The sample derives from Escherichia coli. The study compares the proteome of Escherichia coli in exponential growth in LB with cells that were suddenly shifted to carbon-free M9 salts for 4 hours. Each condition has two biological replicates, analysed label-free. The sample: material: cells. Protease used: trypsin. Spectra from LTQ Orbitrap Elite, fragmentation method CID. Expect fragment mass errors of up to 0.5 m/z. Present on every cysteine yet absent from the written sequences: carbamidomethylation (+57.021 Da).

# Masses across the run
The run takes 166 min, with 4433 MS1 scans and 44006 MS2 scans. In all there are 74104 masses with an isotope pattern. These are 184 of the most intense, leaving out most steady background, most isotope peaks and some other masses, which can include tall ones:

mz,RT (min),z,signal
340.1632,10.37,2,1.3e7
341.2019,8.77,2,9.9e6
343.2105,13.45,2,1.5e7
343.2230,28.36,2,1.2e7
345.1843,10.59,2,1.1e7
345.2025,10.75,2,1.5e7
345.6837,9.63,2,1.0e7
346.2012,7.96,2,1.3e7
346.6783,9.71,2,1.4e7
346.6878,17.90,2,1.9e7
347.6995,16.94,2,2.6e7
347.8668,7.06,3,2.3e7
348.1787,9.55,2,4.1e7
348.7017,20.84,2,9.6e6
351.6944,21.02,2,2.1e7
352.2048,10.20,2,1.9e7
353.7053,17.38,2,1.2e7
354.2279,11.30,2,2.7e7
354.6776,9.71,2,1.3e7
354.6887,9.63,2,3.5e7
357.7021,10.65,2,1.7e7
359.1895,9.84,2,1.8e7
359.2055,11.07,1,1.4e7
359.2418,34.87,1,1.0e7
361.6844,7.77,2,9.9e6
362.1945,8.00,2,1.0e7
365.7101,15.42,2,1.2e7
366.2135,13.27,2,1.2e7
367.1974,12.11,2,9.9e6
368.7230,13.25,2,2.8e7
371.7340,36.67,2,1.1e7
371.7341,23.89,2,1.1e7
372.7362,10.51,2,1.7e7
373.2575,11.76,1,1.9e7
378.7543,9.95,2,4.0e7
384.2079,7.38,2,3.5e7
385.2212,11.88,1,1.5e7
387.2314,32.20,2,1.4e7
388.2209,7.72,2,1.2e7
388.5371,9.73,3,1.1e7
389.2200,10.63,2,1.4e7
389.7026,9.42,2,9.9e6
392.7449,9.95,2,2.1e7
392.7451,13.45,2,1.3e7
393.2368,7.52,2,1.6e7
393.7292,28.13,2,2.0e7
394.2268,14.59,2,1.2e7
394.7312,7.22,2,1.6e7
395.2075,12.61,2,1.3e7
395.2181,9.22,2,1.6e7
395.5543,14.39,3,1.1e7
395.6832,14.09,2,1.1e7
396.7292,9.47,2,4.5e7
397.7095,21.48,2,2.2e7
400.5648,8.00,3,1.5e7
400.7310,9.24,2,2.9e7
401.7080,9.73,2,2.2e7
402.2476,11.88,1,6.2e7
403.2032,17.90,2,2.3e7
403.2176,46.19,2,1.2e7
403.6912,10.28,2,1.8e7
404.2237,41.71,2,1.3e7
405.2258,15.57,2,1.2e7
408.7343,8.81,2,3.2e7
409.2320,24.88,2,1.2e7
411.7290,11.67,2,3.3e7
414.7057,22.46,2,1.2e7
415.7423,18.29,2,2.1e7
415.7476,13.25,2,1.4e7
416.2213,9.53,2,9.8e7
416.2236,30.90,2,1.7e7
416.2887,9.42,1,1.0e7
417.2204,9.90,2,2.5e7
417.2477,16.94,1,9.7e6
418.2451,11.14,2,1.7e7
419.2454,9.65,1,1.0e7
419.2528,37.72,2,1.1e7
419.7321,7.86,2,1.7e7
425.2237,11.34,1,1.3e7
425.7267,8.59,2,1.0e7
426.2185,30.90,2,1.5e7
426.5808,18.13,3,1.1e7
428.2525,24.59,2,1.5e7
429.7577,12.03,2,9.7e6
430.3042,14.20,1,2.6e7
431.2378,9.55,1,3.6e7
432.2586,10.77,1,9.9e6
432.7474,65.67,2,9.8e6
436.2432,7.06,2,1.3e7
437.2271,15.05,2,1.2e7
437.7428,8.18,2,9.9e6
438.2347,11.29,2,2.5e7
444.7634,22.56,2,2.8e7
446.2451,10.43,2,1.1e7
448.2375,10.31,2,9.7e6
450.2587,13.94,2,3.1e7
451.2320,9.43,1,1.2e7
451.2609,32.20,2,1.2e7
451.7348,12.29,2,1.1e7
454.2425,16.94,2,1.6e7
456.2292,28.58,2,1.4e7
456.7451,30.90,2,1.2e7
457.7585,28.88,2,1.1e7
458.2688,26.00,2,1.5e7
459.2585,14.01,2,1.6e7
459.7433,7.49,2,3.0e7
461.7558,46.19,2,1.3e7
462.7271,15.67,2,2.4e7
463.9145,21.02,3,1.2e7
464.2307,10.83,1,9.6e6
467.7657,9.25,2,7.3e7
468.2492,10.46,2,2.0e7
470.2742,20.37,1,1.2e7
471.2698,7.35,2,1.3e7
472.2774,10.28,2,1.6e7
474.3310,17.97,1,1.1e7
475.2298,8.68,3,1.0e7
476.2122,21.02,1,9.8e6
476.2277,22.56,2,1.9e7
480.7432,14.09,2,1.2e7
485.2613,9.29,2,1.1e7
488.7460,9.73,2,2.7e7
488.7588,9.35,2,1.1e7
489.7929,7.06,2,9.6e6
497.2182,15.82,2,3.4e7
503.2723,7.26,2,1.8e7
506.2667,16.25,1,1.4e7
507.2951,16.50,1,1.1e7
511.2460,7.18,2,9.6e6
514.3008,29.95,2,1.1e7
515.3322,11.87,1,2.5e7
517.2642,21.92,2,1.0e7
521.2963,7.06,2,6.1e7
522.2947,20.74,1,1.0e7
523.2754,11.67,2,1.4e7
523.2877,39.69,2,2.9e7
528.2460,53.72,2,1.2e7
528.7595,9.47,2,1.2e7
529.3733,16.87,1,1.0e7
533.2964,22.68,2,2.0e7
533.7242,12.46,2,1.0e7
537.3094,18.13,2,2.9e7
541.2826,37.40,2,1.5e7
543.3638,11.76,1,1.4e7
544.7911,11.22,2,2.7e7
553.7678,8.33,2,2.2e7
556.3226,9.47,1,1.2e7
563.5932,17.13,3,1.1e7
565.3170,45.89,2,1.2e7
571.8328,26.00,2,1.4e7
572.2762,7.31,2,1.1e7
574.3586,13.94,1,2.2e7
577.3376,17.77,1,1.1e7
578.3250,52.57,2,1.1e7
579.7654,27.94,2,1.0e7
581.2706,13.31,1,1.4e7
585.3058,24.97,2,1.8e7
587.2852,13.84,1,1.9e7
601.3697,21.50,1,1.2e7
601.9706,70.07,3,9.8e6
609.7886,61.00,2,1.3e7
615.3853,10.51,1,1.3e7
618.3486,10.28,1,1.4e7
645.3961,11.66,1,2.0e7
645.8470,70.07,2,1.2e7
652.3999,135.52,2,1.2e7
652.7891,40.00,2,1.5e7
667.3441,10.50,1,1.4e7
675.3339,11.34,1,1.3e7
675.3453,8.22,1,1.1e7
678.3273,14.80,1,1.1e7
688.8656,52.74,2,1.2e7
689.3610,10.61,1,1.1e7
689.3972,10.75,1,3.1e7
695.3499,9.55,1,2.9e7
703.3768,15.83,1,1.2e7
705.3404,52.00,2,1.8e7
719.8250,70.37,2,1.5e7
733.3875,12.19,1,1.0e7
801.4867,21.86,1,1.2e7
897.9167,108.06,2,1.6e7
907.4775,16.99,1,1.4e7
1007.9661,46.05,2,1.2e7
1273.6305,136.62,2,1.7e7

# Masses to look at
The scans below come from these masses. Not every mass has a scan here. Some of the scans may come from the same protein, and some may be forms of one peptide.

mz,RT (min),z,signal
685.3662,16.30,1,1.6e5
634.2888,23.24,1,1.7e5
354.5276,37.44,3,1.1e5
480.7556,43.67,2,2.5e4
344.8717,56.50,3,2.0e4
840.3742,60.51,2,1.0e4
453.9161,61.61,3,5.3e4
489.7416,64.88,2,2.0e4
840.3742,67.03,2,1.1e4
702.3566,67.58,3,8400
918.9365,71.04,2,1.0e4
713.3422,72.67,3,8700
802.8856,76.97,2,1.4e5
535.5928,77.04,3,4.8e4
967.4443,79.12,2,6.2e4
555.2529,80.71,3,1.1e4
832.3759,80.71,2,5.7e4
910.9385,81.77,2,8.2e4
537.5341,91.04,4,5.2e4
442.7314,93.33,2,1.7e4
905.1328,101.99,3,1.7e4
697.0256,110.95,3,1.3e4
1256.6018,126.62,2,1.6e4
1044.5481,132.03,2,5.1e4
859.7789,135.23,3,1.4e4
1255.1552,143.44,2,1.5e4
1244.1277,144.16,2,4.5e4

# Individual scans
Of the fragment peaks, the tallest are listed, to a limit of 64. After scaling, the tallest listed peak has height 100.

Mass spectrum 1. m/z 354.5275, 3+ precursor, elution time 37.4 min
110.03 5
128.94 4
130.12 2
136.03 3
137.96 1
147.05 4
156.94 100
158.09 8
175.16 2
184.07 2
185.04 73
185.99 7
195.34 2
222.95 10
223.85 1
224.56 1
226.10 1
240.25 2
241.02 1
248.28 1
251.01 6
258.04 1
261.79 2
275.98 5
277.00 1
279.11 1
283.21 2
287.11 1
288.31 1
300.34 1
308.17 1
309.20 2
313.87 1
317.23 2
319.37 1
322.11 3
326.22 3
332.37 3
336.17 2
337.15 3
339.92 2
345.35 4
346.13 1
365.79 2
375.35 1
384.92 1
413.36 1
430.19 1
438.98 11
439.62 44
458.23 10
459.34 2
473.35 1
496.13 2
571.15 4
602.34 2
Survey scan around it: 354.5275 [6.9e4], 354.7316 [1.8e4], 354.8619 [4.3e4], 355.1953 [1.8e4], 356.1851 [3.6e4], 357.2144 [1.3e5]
Proposed sequence: ALFKEPNDK (99%)
Identified fragments: 147.05: y1, 156.94: a2, 185.04: b2, 332.37: b3, 439.62: y7²⁺, 458.23: b8²⁺, 602.34: y5

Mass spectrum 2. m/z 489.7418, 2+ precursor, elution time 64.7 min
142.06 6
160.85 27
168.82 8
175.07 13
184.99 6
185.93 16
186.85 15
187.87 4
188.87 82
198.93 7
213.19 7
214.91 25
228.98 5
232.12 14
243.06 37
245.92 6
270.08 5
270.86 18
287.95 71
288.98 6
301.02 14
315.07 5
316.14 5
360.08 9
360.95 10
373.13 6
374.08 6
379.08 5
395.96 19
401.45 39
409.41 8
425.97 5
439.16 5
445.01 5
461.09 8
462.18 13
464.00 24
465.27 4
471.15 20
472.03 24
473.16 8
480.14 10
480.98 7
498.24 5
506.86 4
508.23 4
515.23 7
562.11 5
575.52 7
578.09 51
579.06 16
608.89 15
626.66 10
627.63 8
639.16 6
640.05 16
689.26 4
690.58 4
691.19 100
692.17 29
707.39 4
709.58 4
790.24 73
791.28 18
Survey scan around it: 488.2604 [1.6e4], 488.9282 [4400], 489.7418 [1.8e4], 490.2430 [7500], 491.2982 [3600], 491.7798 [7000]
Proposed sequence: GMVLNYN(-nh3)GK (65%) or something else (35%)
Identified fragments: 160.85: a2, 185.93: y2-H2O, 188.87: b2, 270.08: b3-H2O, 287.95: b3, 301.02: y3, 461.09: y8²⁺, 464.00: y4, 515.23: b5, 578.09: y5, 579.06: y5 iso1, 691.19: y6, 692.17: y6 iso1, 790.24: y7, 791.28: y7 iso1

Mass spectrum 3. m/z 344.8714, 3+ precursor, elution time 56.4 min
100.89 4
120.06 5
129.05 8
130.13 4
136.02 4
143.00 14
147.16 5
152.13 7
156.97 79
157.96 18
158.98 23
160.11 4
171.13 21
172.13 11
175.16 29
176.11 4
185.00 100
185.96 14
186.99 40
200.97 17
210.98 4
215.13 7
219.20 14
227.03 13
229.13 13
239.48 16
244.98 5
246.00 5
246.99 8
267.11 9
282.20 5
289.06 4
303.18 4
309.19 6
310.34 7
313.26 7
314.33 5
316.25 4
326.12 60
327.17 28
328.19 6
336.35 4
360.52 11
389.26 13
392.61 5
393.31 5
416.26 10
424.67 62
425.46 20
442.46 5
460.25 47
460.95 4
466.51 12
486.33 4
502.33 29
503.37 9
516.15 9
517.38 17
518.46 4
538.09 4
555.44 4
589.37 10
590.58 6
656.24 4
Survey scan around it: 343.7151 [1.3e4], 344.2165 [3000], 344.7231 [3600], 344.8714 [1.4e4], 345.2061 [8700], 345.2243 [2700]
Proposed sequence: LAQLEFRR (98%)
Identified fragments: 120.06: immonium F, 156.97: a2 or y1-H2O, 175.16: y1, 185.00: b2, 424.67: y6²⁺, 460.25: y7²⁺ or y3-H2O, 555.44: b5

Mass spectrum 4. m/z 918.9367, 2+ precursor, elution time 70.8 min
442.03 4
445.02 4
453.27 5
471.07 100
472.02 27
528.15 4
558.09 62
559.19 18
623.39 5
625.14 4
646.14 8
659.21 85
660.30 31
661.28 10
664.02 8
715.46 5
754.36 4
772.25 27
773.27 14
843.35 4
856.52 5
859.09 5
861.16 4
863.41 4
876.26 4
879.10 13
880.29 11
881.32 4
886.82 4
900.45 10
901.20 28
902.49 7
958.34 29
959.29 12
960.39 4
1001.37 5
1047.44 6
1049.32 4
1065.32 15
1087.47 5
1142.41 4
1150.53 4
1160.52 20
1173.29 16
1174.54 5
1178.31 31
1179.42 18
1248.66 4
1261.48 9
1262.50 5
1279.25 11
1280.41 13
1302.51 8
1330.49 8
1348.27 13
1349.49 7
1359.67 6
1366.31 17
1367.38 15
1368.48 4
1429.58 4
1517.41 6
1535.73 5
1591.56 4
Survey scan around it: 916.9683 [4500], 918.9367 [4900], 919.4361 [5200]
Proposed sequence: TAM(ox)ASGESQWITSPQAR (99%)
Identified fragments: 471.07: y4, 472.02: y4 iso1, 558.09: y5, 559.19: y5 iso1, 646.14: b7-H2O, 659.21: y6, 660.30: y6 iso1, 664.02: b7, 772.25: y7, 773.27: y7 iso1, 861.16: b9-H2O, 879.10: b9, 958.34: y8, 959.29: y8 iso1, 1065.32: b10, 1173.29: y10, 1178.31: b11, 1179.42: b11 iso1, 1261.48: b12-H2O, 1279.25: b12, 1302.51: y11, 1366.31: b13, 1367.38: b13 iso1, 1429.58: y13-NH3, 1517.41: y14, 1591.56: b15

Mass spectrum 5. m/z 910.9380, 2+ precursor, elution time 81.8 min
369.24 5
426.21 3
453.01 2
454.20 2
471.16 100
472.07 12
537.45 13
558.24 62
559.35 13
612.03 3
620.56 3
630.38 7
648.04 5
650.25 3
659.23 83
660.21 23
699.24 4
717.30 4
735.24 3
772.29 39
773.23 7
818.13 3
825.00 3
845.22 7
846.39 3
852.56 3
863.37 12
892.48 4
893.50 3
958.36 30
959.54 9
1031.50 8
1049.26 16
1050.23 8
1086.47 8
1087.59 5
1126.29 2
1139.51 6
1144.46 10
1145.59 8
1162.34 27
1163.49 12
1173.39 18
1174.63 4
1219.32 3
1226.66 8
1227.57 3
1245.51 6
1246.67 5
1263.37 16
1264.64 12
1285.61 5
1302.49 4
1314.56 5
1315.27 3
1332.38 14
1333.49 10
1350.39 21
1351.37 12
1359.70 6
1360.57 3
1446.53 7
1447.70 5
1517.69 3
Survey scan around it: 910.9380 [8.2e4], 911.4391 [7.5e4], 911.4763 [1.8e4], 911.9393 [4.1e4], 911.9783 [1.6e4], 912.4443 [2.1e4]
Relative to scan 4, this peptide measures about 16.00 Da lighter. The peaks in common include that scan's y4, y5, y6, y7, y8, y10, y11 and y14. Moved by the same mass: scan 4's b7 to 648.04, b9 to 863.37, b10 to 1049.26, b11 to 1162.34, b12 to 1263.37.
Proposed sequence: TAMASGESQWITSPQAR (99%)
Identified fragments: 471.16: y4, 472.07: y4 iso1, 558.24: y5, 559.35: y5 iso1, 648.04: b7, 659.23: y6, 660.21: y6 iso1, 717.30: b8-H2O, 735.24: b8, 772.29: y7, 773.23: y7 iso1, 825.00: y15²⁺, 845.22: b9-H2O, 846.39: b9-H2O iso1, 863.37: b9, 958.36: y8, 959.54: y8 iso1, 1049.26: b10, 1050.23: b10 iso1, 1086.47: y9, 1087.59: y9 iso1, 1144.46: b11-H2O, 1145.59: b11-H2O iso1, 1162.34: b11, 1163.49: b11 iso1, 1173.39: y10, 1245.51: b12-H2O, 1246.67: b12-H2O iso1, 1263.37: b12, 1302.49: y11, 1332.38: b13-H2O, 1333.49: b13-H2O iso1, 1350.39: b13, 1351.37: b13 iso1, 1446.53: y13, 1447.70: y13 iso1, 1517.69: y14

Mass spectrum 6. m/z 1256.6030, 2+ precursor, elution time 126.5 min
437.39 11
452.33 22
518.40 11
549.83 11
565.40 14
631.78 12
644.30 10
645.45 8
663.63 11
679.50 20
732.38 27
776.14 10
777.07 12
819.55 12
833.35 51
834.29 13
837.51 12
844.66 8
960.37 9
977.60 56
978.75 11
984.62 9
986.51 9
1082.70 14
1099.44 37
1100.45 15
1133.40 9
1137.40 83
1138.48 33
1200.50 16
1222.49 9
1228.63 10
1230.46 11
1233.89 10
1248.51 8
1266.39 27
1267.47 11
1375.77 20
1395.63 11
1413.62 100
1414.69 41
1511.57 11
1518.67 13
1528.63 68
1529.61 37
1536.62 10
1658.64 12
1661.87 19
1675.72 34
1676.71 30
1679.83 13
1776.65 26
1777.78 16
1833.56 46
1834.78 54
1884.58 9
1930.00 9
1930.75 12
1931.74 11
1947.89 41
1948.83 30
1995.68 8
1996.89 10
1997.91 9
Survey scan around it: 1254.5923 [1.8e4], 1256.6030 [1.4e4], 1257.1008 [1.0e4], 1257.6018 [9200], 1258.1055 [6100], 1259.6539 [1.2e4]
Proposed sequence: IPLLQNGTFDFECGSTTNNVER (99%)
Identified fragments: 437.39: b4, 565.40: b5, 679.50: b6, 732.38: y6, 819.55: b8-H2O, 833.35: y7, 834.29: y7 iso1, 837.51: b8, 960.37: y9-NH3, 977.60: y9, 978.75: y9 iso1, 984.62: b9, 1082.70: b10-NH3, 1099.44: b10, 1100.45: b10 iso1, 1137.40: y10, 1138.48: y10 iso1, 1228.63: b11-H2O, 1266.39: y11, 1267.47: y11 iso1, 1375.77: b12, 1395.63: y12-H2O, 1413.62: y12, 1414.69: y12 iso1, 1511.57: y13-NH3, 1518.67: b13-NH3, 1528.63: y13, 1529.61: y13 iso1, 1658.64: y14-NH3, 1661.87: b15-H2O, 1675.72: y14, 1676.71: y14 iso1, 1679.83: b15, 1776.65: y15, 1777.78: y15 iso1, 1833.56: y16, 1930.75: y17-NH3, 1931.74: y17-NH3 iso1, 1947.89: y17, 1948.83: y17 iso1, 1995.68: b18

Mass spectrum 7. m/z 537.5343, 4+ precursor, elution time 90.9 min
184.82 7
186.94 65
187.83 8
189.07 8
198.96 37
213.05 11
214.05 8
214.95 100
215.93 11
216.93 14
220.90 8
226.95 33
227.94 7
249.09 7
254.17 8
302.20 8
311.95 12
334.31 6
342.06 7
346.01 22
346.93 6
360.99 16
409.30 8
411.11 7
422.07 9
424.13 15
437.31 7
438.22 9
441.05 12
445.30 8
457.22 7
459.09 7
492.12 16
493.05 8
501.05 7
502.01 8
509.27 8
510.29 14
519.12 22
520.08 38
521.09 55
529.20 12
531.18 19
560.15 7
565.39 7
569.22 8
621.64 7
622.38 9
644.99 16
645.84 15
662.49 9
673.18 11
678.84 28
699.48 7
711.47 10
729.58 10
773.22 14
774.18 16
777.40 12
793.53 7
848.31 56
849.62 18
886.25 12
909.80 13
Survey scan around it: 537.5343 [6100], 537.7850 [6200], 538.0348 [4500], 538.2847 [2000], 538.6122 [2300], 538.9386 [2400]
Proposed sequence: LTDDDMTIIEGKRDQLVGK (90%)
Identified fragments: 214.95: b2, 302.20: a3, 445.30: b4, 560.15: b5, 678.84: y18³⁺ or y12²⁺, 793.53: b14-H2O²⁺, 909.80: y16²⁺

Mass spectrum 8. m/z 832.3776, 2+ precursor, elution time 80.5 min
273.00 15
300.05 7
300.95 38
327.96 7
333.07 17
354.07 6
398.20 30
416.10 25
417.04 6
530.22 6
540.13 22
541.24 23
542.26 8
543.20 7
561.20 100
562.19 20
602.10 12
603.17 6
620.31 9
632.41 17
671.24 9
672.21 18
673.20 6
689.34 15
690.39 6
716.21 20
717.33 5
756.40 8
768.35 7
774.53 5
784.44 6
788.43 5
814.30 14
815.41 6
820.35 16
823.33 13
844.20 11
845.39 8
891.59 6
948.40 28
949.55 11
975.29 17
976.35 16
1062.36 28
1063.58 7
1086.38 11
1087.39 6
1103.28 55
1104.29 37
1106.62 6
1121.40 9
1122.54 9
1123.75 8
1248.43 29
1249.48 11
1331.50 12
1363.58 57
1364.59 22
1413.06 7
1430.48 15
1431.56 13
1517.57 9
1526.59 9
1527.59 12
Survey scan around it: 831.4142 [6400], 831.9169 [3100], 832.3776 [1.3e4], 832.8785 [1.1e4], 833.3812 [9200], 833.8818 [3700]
Proposed sequence: HYDWNGAMQPMVSK (99%)
Identified fragments: 273.00: a2, 300.95: b2, 333.07: y3, 398.20: b3-H2O, 416.10: b3, 417.04: b3 iso1, 561.20: y5, 562.19: y5 iso1, 602.10: b4, 603.17: b4 iso1, 671.24: y6-H2O, 672.21: y6-NH3, 673.20: y6-NH3 iso1, 689.34: y6, 690.39: y6 iso1, 716.21: b5, 717.33: b5 iso1, 820.35: y7, 823.33: p-H2O²⁺, 844.20: b7, 948.40: y9, 949.55: y9 iso1, 975.29: b8, 1062.36: y10, 1086.38: b9-NH3, 1087.39: b9-NH3 iso1, 1103.28: b9, 1104.29: b9 iso1, 1248.43: y11, 1249.48: y11 iso1, 1331.50: b11, 1363.58: y12, 1364.59: y12 iso1, 1430.48: b12, 1431.56: b12 iso1, 1517.57: b13, 1526.59: y13

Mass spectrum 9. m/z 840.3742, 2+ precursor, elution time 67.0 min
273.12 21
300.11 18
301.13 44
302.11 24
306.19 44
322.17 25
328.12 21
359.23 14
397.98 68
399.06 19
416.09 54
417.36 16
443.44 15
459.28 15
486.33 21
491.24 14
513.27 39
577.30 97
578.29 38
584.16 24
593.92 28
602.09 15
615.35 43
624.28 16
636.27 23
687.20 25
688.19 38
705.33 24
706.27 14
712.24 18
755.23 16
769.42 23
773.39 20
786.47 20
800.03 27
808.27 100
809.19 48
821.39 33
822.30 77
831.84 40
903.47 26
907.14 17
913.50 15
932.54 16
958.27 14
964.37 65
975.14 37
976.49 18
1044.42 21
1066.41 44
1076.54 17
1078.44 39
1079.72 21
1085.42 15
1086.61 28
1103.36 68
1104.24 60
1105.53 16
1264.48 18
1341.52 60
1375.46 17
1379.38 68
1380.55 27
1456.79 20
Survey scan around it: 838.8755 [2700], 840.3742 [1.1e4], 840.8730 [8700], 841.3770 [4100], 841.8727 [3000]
Relative to scan 8, the neutral mass is about 15.99 Da heavier. Shared peaks include scan 8's b2, b3, b4 and b9. Shifted by that mass: scan 8's y5 to 577.30, y6 to 705.33, y9 to 964.37, y10 to 1078.44, y11 to 1264.48.
Proposed sequence: HYDWNGAMQPM(ox)VSK (99%)
Identified fragments: 273.12: a2, 301.13: b2, 416.09: b3, 577.30: y5, 578.29: y5 iso1, 584.16: b4-H2O, 602.09: b4, 687.20: y6-H2O, 705.33: y6, 706.27: y6 iso1, 755.23: b6-H2O, 958.27: b8-NH3, 964.37: y9, 1078.44: y10, 1085.42: b9-H2O, 1103.36: b9, 1264.48: y11, 1379.38: y12, 1380.55: y12 iso1

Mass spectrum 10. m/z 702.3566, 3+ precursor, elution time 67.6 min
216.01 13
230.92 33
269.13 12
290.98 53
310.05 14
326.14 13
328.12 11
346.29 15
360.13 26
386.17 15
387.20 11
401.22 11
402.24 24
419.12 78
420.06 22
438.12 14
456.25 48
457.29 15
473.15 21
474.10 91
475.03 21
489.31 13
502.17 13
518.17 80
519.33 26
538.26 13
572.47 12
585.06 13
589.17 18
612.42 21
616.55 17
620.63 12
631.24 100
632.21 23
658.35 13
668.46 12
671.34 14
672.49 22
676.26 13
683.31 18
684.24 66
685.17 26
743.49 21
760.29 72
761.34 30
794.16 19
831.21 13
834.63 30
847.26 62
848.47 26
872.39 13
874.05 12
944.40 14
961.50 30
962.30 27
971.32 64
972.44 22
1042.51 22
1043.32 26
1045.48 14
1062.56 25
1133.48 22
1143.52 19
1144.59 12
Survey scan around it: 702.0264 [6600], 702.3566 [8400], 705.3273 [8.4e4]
Proposed sequence: M(ox)FEINPVNNRIQDLTER (45%) or something else (55%)
Identified fragments: 518.17: y4, 519.33: y4 iso1, 538.26: b9²⁺, 616.55: b10²⁺, 847.26: b7, 961.50: b8

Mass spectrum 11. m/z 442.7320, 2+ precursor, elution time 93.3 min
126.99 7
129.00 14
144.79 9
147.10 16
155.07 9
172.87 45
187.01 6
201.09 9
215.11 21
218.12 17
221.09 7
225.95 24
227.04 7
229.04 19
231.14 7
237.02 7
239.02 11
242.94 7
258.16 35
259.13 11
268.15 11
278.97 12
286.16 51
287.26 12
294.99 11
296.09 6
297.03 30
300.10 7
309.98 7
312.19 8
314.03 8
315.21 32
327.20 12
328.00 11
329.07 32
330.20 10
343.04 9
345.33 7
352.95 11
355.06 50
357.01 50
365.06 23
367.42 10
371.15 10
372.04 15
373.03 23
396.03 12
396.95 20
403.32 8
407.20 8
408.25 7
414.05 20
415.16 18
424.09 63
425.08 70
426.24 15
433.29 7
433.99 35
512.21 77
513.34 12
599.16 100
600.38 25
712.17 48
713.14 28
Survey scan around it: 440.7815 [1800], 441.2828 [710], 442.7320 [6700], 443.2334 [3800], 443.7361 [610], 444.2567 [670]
Proposed sequence: GDLSFFAK (99%)
Identified fragments: 129.00: y1-H2O, 144.79: a2, 147.10: y1, 172.87: b2, 218.12: y2, 258.16: a3, 286.16: b3, 300.10: y5²⁺, 355.06: b4-H2O, 357.01: y6²⁺, 365.06: y3, 373.03: b4, 414.05: y7²⁺, 433.99: p-H2O²⁺, 512.21: y4, 513.34: y4 iso1, 599.16: y5, 712.17: y6, 713.14: y6 iso1

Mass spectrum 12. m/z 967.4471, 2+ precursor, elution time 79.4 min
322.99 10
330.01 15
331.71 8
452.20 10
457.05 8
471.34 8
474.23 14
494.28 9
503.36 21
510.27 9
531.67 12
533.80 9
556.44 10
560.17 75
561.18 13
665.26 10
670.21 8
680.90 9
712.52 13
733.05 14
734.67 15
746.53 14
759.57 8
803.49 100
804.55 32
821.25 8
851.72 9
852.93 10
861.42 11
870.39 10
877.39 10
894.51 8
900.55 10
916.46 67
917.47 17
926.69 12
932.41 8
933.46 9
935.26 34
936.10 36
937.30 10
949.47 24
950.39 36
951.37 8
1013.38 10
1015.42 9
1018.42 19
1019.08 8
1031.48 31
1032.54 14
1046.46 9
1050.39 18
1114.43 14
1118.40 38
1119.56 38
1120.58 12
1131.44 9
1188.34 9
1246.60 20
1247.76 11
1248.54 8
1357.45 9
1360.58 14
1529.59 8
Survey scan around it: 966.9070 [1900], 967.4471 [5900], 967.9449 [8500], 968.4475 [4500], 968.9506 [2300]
Proposed sequence: (pyro)-QAM(ox)EDNKSDIGWGSQIR (99%)
Identified fragments: 330.01: b3, 452.20: b8²⁺, 503.36: y4, 560.17: y5, 561.18: y5 iso1, 670.21: b6-H2O, 680.90: y12²⁺, 746.53: y6, 803.49: y7, 804.55: y7 iso1, 916.46: y8, 917.47: y8 iso1, 1013.38: y9-H2O, 1018.42: b9, 1031.48: y9, 1032.54: y9 iso1, 1114.43: b10-NH3, 1118.40: y10, 1131.44: b10, 1188.34: b11, 1246.60: y11, 1247.76: y11 iso1, 1357.45: b12-NH3, 1360.58: y12

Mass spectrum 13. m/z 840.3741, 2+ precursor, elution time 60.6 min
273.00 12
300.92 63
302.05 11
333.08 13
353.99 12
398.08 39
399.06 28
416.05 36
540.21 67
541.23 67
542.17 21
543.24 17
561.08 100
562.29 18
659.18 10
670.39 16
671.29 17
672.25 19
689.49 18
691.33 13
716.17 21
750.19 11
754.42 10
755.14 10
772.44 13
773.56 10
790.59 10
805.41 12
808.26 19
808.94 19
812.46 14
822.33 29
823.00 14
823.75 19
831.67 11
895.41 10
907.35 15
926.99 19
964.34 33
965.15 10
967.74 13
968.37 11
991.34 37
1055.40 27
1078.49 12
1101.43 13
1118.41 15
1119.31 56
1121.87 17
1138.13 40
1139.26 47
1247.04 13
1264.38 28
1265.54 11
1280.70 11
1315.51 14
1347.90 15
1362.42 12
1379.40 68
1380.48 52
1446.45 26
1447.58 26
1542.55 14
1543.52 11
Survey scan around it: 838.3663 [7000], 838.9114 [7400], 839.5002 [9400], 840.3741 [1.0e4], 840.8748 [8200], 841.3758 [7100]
The same precursor as scan 9, but 6 min earlier. A modification may sit on another residue here, which would move the fragments between the two sites. Shared peaks include scan 9's b2, b3, y9, y10, y11 and y12.
Proposed sequence: HYDWNGAM(ox)QPMVSK (99%)
Identified fragments: 273.00: a2, 300.92: b2, 333.08: y3, 398.08: b3-H2O, 416.05: b3, 540.21: y10²⁺, 561.08: y5, 671.29: y6-H2O, 672.25: y6-NH3, 689.49: y6, 716.17: b5, 755.14: b6-H2O, 907.35: y8, 964.34: y9, 965.15: y9 iso1, 991.34: b8, 1078.49: y10, 1101.43: b9-H2O, 1119.31: b9, 1264.38: y11, 1265.54: y11 iso1, 1362.42: y12-NH3, 1379.40: y12, 1380.48: y12 iso1, 1446.45: b12, 1447.58: b12 iso1, 1542.55: y13, 1543.52: y13 iso1

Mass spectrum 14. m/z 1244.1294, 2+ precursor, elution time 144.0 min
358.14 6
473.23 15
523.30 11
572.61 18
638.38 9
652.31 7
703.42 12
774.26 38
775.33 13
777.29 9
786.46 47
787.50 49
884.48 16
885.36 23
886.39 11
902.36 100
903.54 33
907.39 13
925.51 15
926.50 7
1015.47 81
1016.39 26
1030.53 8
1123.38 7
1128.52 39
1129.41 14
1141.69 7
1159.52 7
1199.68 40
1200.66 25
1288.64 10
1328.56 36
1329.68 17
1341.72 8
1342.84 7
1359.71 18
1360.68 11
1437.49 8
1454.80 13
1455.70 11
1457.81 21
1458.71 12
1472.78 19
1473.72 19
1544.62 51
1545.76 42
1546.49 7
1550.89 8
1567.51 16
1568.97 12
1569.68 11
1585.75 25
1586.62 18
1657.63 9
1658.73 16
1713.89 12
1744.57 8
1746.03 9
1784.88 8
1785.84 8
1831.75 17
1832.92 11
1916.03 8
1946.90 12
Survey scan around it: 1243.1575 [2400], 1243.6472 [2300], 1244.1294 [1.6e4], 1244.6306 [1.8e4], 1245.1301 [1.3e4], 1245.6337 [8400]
Proposed sequence: ELNLADSSLSEEALIQAMVDNPK (99%)
Identified fragments: 358.14: y3, 473.23: y4, 523.30: b5-H2O, 638.38: b6-H2O, 703.42: y6, 774.26: y7, 775.33: y7 iso1, 884.48: y8-H2O, 885.36: y8-NH3, 886.39: y8-NH3 iso1, 902.36: y8, 903.54: y8 iso1, 925.51: b9-H2O, 1015.47: y9, 1016.39: y9 iso1, 1030.53: b10, 1123.38: y21²⁺, 1128.52: y10, 1129.41: y10 iso1, 1141.69: b11-H2O, 1159.52: b11, 1199.68: y11, 1200.66: y11 iso1, 1288.64: b12, 1328.56: y12, 1329.68: y12 iso1, 1341.72: b13-H2O, 1342.84: b13-H2O iso1, 1359.71: b13, 1360.68: b13 iso1, 1454.80: b14-H2O, 1457.81: y13, 1458.71: y13 iso1, 1472.78: b14, 1473.72: b14 iso1, 1544.62: y14, 1545.76: y14 iso1, 1585.75: b15, 1586.62: b15 iso1, 1657.63: y15, 1713.89: b16, 1784.88: b17, 1785.84: b17 iso1, 1831.75: y17, 1832.92: y17 iso1, 1916.03: b18, 1946.90: y18

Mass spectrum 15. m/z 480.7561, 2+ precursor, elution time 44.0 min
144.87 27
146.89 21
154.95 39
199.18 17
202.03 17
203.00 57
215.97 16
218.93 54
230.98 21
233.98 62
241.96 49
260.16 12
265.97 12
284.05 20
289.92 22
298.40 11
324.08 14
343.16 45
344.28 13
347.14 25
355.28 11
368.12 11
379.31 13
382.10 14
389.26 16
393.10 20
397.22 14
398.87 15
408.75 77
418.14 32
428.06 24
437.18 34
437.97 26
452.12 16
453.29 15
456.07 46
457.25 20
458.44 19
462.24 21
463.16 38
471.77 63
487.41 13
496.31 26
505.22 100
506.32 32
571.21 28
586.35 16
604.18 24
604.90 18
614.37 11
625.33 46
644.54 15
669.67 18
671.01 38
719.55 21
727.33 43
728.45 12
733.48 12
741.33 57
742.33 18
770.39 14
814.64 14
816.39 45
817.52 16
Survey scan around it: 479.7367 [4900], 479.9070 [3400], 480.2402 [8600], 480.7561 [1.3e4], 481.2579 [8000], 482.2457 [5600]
Proposed sequence: KIDDAAAEK (98%)
Identified fragments: 146.89: y1, 241.96: b2, 343.16: b7²⁺, 347.14: y3, 418.14: y4, 471.77: p-H2O²⁺, 604.18: y6

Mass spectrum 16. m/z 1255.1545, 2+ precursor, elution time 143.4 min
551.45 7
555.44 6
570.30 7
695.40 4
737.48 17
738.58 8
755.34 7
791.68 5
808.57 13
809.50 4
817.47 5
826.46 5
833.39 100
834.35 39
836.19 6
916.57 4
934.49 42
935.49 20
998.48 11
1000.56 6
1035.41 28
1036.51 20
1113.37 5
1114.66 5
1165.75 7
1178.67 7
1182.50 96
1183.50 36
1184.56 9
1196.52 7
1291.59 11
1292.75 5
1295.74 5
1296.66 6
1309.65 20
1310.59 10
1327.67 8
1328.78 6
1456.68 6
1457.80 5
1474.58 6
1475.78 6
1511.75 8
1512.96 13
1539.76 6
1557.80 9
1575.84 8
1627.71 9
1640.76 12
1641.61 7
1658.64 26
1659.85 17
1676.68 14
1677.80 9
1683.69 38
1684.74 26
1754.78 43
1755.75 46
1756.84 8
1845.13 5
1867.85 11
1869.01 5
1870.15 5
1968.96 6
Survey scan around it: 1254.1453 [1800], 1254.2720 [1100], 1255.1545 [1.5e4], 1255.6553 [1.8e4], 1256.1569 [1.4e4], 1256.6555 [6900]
Proposed sequence: AEGILGTIAGDDTIFTTPANGFTVK (99%)
Identified fragments: 737.48: b8-H2O, 738.58: b8-H2O iso1, 755.34: b8, 826.46: b9, 833.39: y8, 834.35: y8 iso1, 934.49: y9, 935.49: y9 iso1, 998.48: b11, 1035.41: y10, 1036.51: y10 iso1, 1113.37: b12, 1182.50: y11, 1183.50: y11 iso1, 1196.52: b13-H2O, 1295.74: y12, 1309.65: b14-H2O, 1310.59: b14-H2O iso1, 1327.67: b14, 1328.78: b14 iso1, 1456.68: b15-H2O, 1457.80: b15-H2O iso1, 1474.58: b15, 1511.75: y14, 1557.80: b16-H2O, 1575.84: b16, 1658.64: b17-H2O, 1676.68: b17, 1677.80: b17 iso1, 1683.69: y16, 1684.74: y16 iso1, 1754.78: y17, 1755.75: y17 iso1, 1867.85: y18, 1869.01: y18 iso1, 1968.96: y19

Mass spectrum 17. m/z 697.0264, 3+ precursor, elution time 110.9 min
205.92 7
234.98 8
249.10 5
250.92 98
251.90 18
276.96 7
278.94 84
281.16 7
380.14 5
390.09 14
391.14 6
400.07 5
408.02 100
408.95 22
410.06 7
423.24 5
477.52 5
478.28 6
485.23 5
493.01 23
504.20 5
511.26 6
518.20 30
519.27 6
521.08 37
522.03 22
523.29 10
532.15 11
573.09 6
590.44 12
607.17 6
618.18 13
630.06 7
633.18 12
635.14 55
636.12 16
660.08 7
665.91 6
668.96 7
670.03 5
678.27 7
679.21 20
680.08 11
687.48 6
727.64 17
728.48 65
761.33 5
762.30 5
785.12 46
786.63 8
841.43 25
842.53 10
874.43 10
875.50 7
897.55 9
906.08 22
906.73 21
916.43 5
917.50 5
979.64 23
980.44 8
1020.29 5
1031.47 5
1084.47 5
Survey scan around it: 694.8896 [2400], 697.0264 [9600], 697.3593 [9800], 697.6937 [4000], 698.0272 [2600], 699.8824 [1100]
Proposed sequence: MFEINPVNNRIQDLTER (99%)
Identified fragments: 250.92: a2, 278.94: b2, 390.09: b3-H2O, 408.02: b3, 408.95: b3 iso1, 518.20: y4, 519.27: y4 iso1, 521.08: b4, 607.17: a5, 618.18: b5-NH3, 633.18: y5, 635.14: b5, 636.12: b5 iso1, 679.21: y11²⁺, 727.64: y12²⁺, 761.33: y6, 785.12: y13²⁺, 841.43: y14²⁺, 874.43: y7, 875.50: y7 iso1, 906.08: y15²⁺, 979.64: y16²⁺

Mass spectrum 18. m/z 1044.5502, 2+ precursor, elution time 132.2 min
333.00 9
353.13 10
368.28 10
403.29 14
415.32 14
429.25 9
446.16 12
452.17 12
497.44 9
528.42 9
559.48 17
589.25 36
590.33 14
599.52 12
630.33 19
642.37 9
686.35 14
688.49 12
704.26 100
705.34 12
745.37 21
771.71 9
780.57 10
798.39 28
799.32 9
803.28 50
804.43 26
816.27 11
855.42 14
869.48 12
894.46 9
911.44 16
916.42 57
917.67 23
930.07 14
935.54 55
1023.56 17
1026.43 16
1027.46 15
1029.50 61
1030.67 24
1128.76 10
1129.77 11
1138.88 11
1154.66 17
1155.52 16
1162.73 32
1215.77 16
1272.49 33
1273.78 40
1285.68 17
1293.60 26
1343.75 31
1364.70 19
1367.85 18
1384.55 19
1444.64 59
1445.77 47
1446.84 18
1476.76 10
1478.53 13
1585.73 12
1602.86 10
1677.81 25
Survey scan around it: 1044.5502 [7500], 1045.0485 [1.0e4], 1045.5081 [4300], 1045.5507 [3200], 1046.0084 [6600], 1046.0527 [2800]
Proposed sequence: MLGADGVTAGSVLLVDSVNNR (99%)
Identified fragments: 403.29: y3, 589.25: y5, 590.33: y5 iso1, 686.35: y6-H2O, 704.26: y6, 705.34: y6 iso1, 745.37: b8, 798.39: b9-H2O, 799.32: b9-H2O iso1, 803.28: y7, 804.43: y7 iso1, 816.27: b9, 855.42: b10-H2O, 916.42: y8, 1029.50: y9, 1030.67: y9 iso1, 1128.76: y10, 1154.66: b13-H2O, 1215.77: y11, 1272.49: y12, 1285.68: b14, 1343.75: y13, 1384.55: b15, 1444.64: y14, 1445.77: y14 iso1

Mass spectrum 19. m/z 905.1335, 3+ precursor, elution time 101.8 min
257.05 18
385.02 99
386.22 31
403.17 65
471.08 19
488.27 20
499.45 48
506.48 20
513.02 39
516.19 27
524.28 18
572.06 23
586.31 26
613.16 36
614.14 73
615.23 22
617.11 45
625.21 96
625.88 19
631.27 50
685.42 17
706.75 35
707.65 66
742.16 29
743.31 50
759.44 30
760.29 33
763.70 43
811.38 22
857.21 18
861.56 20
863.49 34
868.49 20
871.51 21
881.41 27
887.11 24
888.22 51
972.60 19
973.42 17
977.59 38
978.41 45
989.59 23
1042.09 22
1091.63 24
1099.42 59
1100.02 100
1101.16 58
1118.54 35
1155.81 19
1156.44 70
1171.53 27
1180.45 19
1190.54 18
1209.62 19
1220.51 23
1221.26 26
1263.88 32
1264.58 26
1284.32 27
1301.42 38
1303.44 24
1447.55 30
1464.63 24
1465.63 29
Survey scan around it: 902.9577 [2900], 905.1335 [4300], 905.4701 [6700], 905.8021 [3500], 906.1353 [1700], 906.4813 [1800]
Proposed sequence: WSELDEQTQALYPQQNLRQPIR (99%)
Identified fragments: 385.02: y3, 403.17: b3, 513.02: y4, 516.19: b4, 613.16: b5-H2O, 625.21: y10²⁺, 631.27: b5, 706.75: y11²⁺, 742.16: b6-H2O, 760.29: b6, 763.70: y12²⁺, 888.22: b7, 977.59: y16²⁺, 1042.09: y17²⁺, 1100.02: y18²⁺, 1155.81: y19²⁺ or b19-H2O²⁺, 1220.51: y20²⁺, 1263.88: y21²⁺, 1301.42: b11, 1464.63: b12

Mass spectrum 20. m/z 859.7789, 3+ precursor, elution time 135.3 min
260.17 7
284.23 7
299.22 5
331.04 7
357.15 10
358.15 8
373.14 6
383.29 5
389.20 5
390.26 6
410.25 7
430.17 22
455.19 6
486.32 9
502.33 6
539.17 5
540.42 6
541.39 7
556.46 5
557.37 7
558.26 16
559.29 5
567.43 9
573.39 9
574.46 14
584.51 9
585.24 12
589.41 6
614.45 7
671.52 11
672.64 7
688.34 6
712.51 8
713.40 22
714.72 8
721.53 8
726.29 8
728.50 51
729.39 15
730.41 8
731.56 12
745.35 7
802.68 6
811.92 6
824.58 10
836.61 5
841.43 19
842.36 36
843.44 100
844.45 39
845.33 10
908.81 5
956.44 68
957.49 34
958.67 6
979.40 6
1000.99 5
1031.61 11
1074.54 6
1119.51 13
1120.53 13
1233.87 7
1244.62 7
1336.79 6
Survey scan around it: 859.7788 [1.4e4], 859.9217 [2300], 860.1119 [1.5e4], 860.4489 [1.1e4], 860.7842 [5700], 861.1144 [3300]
Proposed sequence: LGLNSEEQKEDTNYLDGIQGLLK (99%)
Identified fragments: 260.17: y2, 284.23: b3, 373.14: y3, 430.17: y4, 558.26: y5, 559.29: y5 iso1, 671.52: y6, 726.29: b7-NH3, 728.50: y7, 729.39: y7 iso1, 843.44: y8, 844.45: y8 iso1, 956.44: y9, 957.49: y9 iso1, 1074.54: b19²⁺, 1119.51: y10

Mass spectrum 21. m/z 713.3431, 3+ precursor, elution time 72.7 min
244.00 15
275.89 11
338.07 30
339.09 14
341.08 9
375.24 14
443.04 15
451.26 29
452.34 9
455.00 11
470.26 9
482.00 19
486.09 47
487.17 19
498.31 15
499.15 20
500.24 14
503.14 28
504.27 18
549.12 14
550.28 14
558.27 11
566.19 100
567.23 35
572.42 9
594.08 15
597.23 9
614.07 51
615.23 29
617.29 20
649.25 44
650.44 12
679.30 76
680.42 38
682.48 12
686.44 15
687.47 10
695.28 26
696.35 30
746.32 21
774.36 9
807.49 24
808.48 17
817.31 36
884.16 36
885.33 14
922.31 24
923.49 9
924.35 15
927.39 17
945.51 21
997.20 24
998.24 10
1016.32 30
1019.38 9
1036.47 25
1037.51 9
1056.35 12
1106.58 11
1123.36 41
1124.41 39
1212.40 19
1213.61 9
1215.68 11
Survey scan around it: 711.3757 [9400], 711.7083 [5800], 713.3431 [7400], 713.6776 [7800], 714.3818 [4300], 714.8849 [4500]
Proposed sequence: ESDGEKQQLSNDQIDLYR (99%)
Identified fragments: 338.07: y2, 451.26: y3, 452.34: y3 iso1, 566.19: y4, 567.23: y4 iso1, 679.30: y5, 680.42: y5 iso1, 774.36: b7, 807.49: y6, 922.31: y7, 923.49: y7 iso1, 1019.38: y8-NH3, 1036.47: y8, 1037.51: y8 iso1, 1123.36: y9

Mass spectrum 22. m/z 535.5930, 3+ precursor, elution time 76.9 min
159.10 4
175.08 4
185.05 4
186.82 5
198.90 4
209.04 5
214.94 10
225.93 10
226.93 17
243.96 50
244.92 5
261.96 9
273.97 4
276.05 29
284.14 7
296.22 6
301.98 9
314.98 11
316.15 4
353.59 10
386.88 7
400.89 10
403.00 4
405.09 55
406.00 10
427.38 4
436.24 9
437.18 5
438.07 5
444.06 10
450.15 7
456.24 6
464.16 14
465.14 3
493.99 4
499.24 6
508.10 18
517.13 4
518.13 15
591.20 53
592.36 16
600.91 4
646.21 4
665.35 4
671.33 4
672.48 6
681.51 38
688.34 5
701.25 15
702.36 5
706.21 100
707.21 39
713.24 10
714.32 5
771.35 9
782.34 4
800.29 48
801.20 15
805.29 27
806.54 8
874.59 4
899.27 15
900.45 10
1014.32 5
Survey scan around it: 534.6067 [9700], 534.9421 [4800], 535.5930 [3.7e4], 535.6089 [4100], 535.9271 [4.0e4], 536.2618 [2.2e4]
Proposed sequence: DQAEKEVVDWETR (99%)
Identified fragments: 159.10: immonium W, 175.08: y1, 225.93: b2-H2O, 226.93: b2-NH3, 243.96: b2, 276.05: y2, 296.22: y4²⁺, 314.98: b3, 353.59: y5²⁺, 400.89: b7²⁺, 403.00: y6²⁺, 405.09: y3, 406.00: y3 iso1, 444.06: b4, 450.15: b8²⁺, 508.10: b9²⁺ or y8-H2O²⁺, 517.13: y8²⁺, 591.20: y4, 592.36: y4 iso1, 600.91: b10²⁺, 665.35: b11²⁺, 681.51: y11²⁺, 701.25: b6, 702.36: b6 iso1, 706.21: y5, 707.21: y5 iso1, 782.34: b7-H2O, 800.29: b7, 801.20: b7 iso1, 805.29: y6, 899.27: b8, 900.45: b8 iso1, 1014.32: b9

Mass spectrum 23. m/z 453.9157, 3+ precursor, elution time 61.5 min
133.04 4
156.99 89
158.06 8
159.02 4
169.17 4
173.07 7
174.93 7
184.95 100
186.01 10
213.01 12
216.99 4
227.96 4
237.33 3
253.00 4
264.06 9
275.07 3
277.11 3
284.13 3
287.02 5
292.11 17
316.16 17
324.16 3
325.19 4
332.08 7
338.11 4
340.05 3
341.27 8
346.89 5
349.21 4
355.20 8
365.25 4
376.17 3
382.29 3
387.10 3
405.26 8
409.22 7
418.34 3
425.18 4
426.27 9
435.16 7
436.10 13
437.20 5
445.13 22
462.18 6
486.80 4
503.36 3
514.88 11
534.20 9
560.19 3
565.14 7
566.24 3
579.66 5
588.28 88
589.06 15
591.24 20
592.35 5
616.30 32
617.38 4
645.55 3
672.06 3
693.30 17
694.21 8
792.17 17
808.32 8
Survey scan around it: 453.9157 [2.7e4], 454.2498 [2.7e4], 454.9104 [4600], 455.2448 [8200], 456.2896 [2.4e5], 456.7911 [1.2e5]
Relative to scan 1, this peptide measures about 298.16 Da heavier. The peaks in common include that scan's b2 and b3. Shifted by that mass, divided by the ion's charge: that scan's y1 to 445.13 (y4 here), y7²⁺ to 588.28 (y10²⁺ here).
Proposed sequence: ALFKEPNDKALN (98%)
Identified fragments: 133.04: y1, 156.99: a2, 184.95: b2, 332.08: b3, 445.13: y4, 514.88: y9²⁺, 560.19: y5, 588.28: y10²⁺

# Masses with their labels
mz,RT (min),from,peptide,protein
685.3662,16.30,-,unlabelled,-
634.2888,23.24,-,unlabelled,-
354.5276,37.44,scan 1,ALFKEPNDK,gltI
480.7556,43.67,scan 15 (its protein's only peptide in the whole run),KIDDAAAEK,DUF1378 domain-containing protein (A0AAN1E1J5) (rests on one peptide)
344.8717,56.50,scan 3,LAQLEFRR,prfB
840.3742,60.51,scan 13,HYDWNGAM(ox)QPMVSK,lpoB
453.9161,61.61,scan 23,ALFKEPNDKALN,gltI
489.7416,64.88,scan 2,GMVLNYN(-nh3)GK (uncertain),"yeiP, if the peptide is right"
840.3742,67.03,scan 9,HYDWNGAMQPM(ox)VSK,lpoB
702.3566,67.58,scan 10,M(ox)FEINPVNNRIQDLTER (only a guess),"prfB, if the peptide is right"
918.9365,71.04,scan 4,TAM(ox)ASGESQWITSPQAR,ribD
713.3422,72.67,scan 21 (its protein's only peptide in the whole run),ESDGEKQQLSNDQIDLYR,yjaH (rests on one peptide)
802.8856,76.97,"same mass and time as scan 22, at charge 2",DQAEKEVVDWETR,yjbJ
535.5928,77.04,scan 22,DQAEKEVVDWETR,yjbJ
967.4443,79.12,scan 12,(pyro)-QAM(ox)EDNKSDIGWGSQIR,prfB
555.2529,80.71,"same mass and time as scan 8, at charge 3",HYDWNGAMQPMVSK,lpoB
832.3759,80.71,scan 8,HYDWNGAMQPMVSK,lpoB
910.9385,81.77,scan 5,TAMASGESQWITSPQAR,ribD
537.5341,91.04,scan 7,LTDDDMTIIEGKRDQLVGK,yjbJ
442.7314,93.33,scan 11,GDLSFFAK,wecF
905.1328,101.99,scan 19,WSELDEQTQALYPQQNLRQPIR,ribD
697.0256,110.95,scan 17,MFEINPVNNRIQDLTER,prfB
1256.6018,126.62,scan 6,IPLLQNGTFDFECGSTTNNVER,gltI
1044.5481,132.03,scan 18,MLGADGVTAGSVLLVDSVNNR,lpoB
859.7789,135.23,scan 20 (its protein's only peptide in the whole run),LGLNSEEQKEDTNYLDGIQGLLK,yjjA (rests on one peptide)
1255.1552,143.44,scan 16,AEGILGTIAGDDTIFTTPANGFTVK,argR
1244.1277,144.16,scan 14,ELNLADSSLSEEALIQAMVDNPK,yfgD

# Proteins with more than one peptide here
- Scans 1, 6 and 23: 3 peptides of Glutamate/aspartate import solute-binding protein (gltI, P37902). These scans cover residues 99-120 and 291-302 of its 302 residues.
- Scans 3, 12 and 17: 3 peptides of Peptide chain release factor 2 (prfB, P66024). These scans cover residues 1-17, 110-117 and 308-324 of its 365 residues. Scan 10 may belong here too.
- Scans 4, 5 and 19: 2 peptides of Riboflavin biosynthesis protein RibD (ribD, P25539). These scans cover residues 161-177 and 208-229 of its 367 residues.
- Scans 7 and 22: 2 peptides of UPF0337 protein YjbJ (yjbJ, P68207). These scans cover residues 24-42 and 52-64 of its 69 residues.
- Scans 8, 9, 13 and 18: 2 peptides of Penicillin-binding protein activator LpoB (lpoB, P0AB39). These scans cover residues 77-111 of its 213 residues.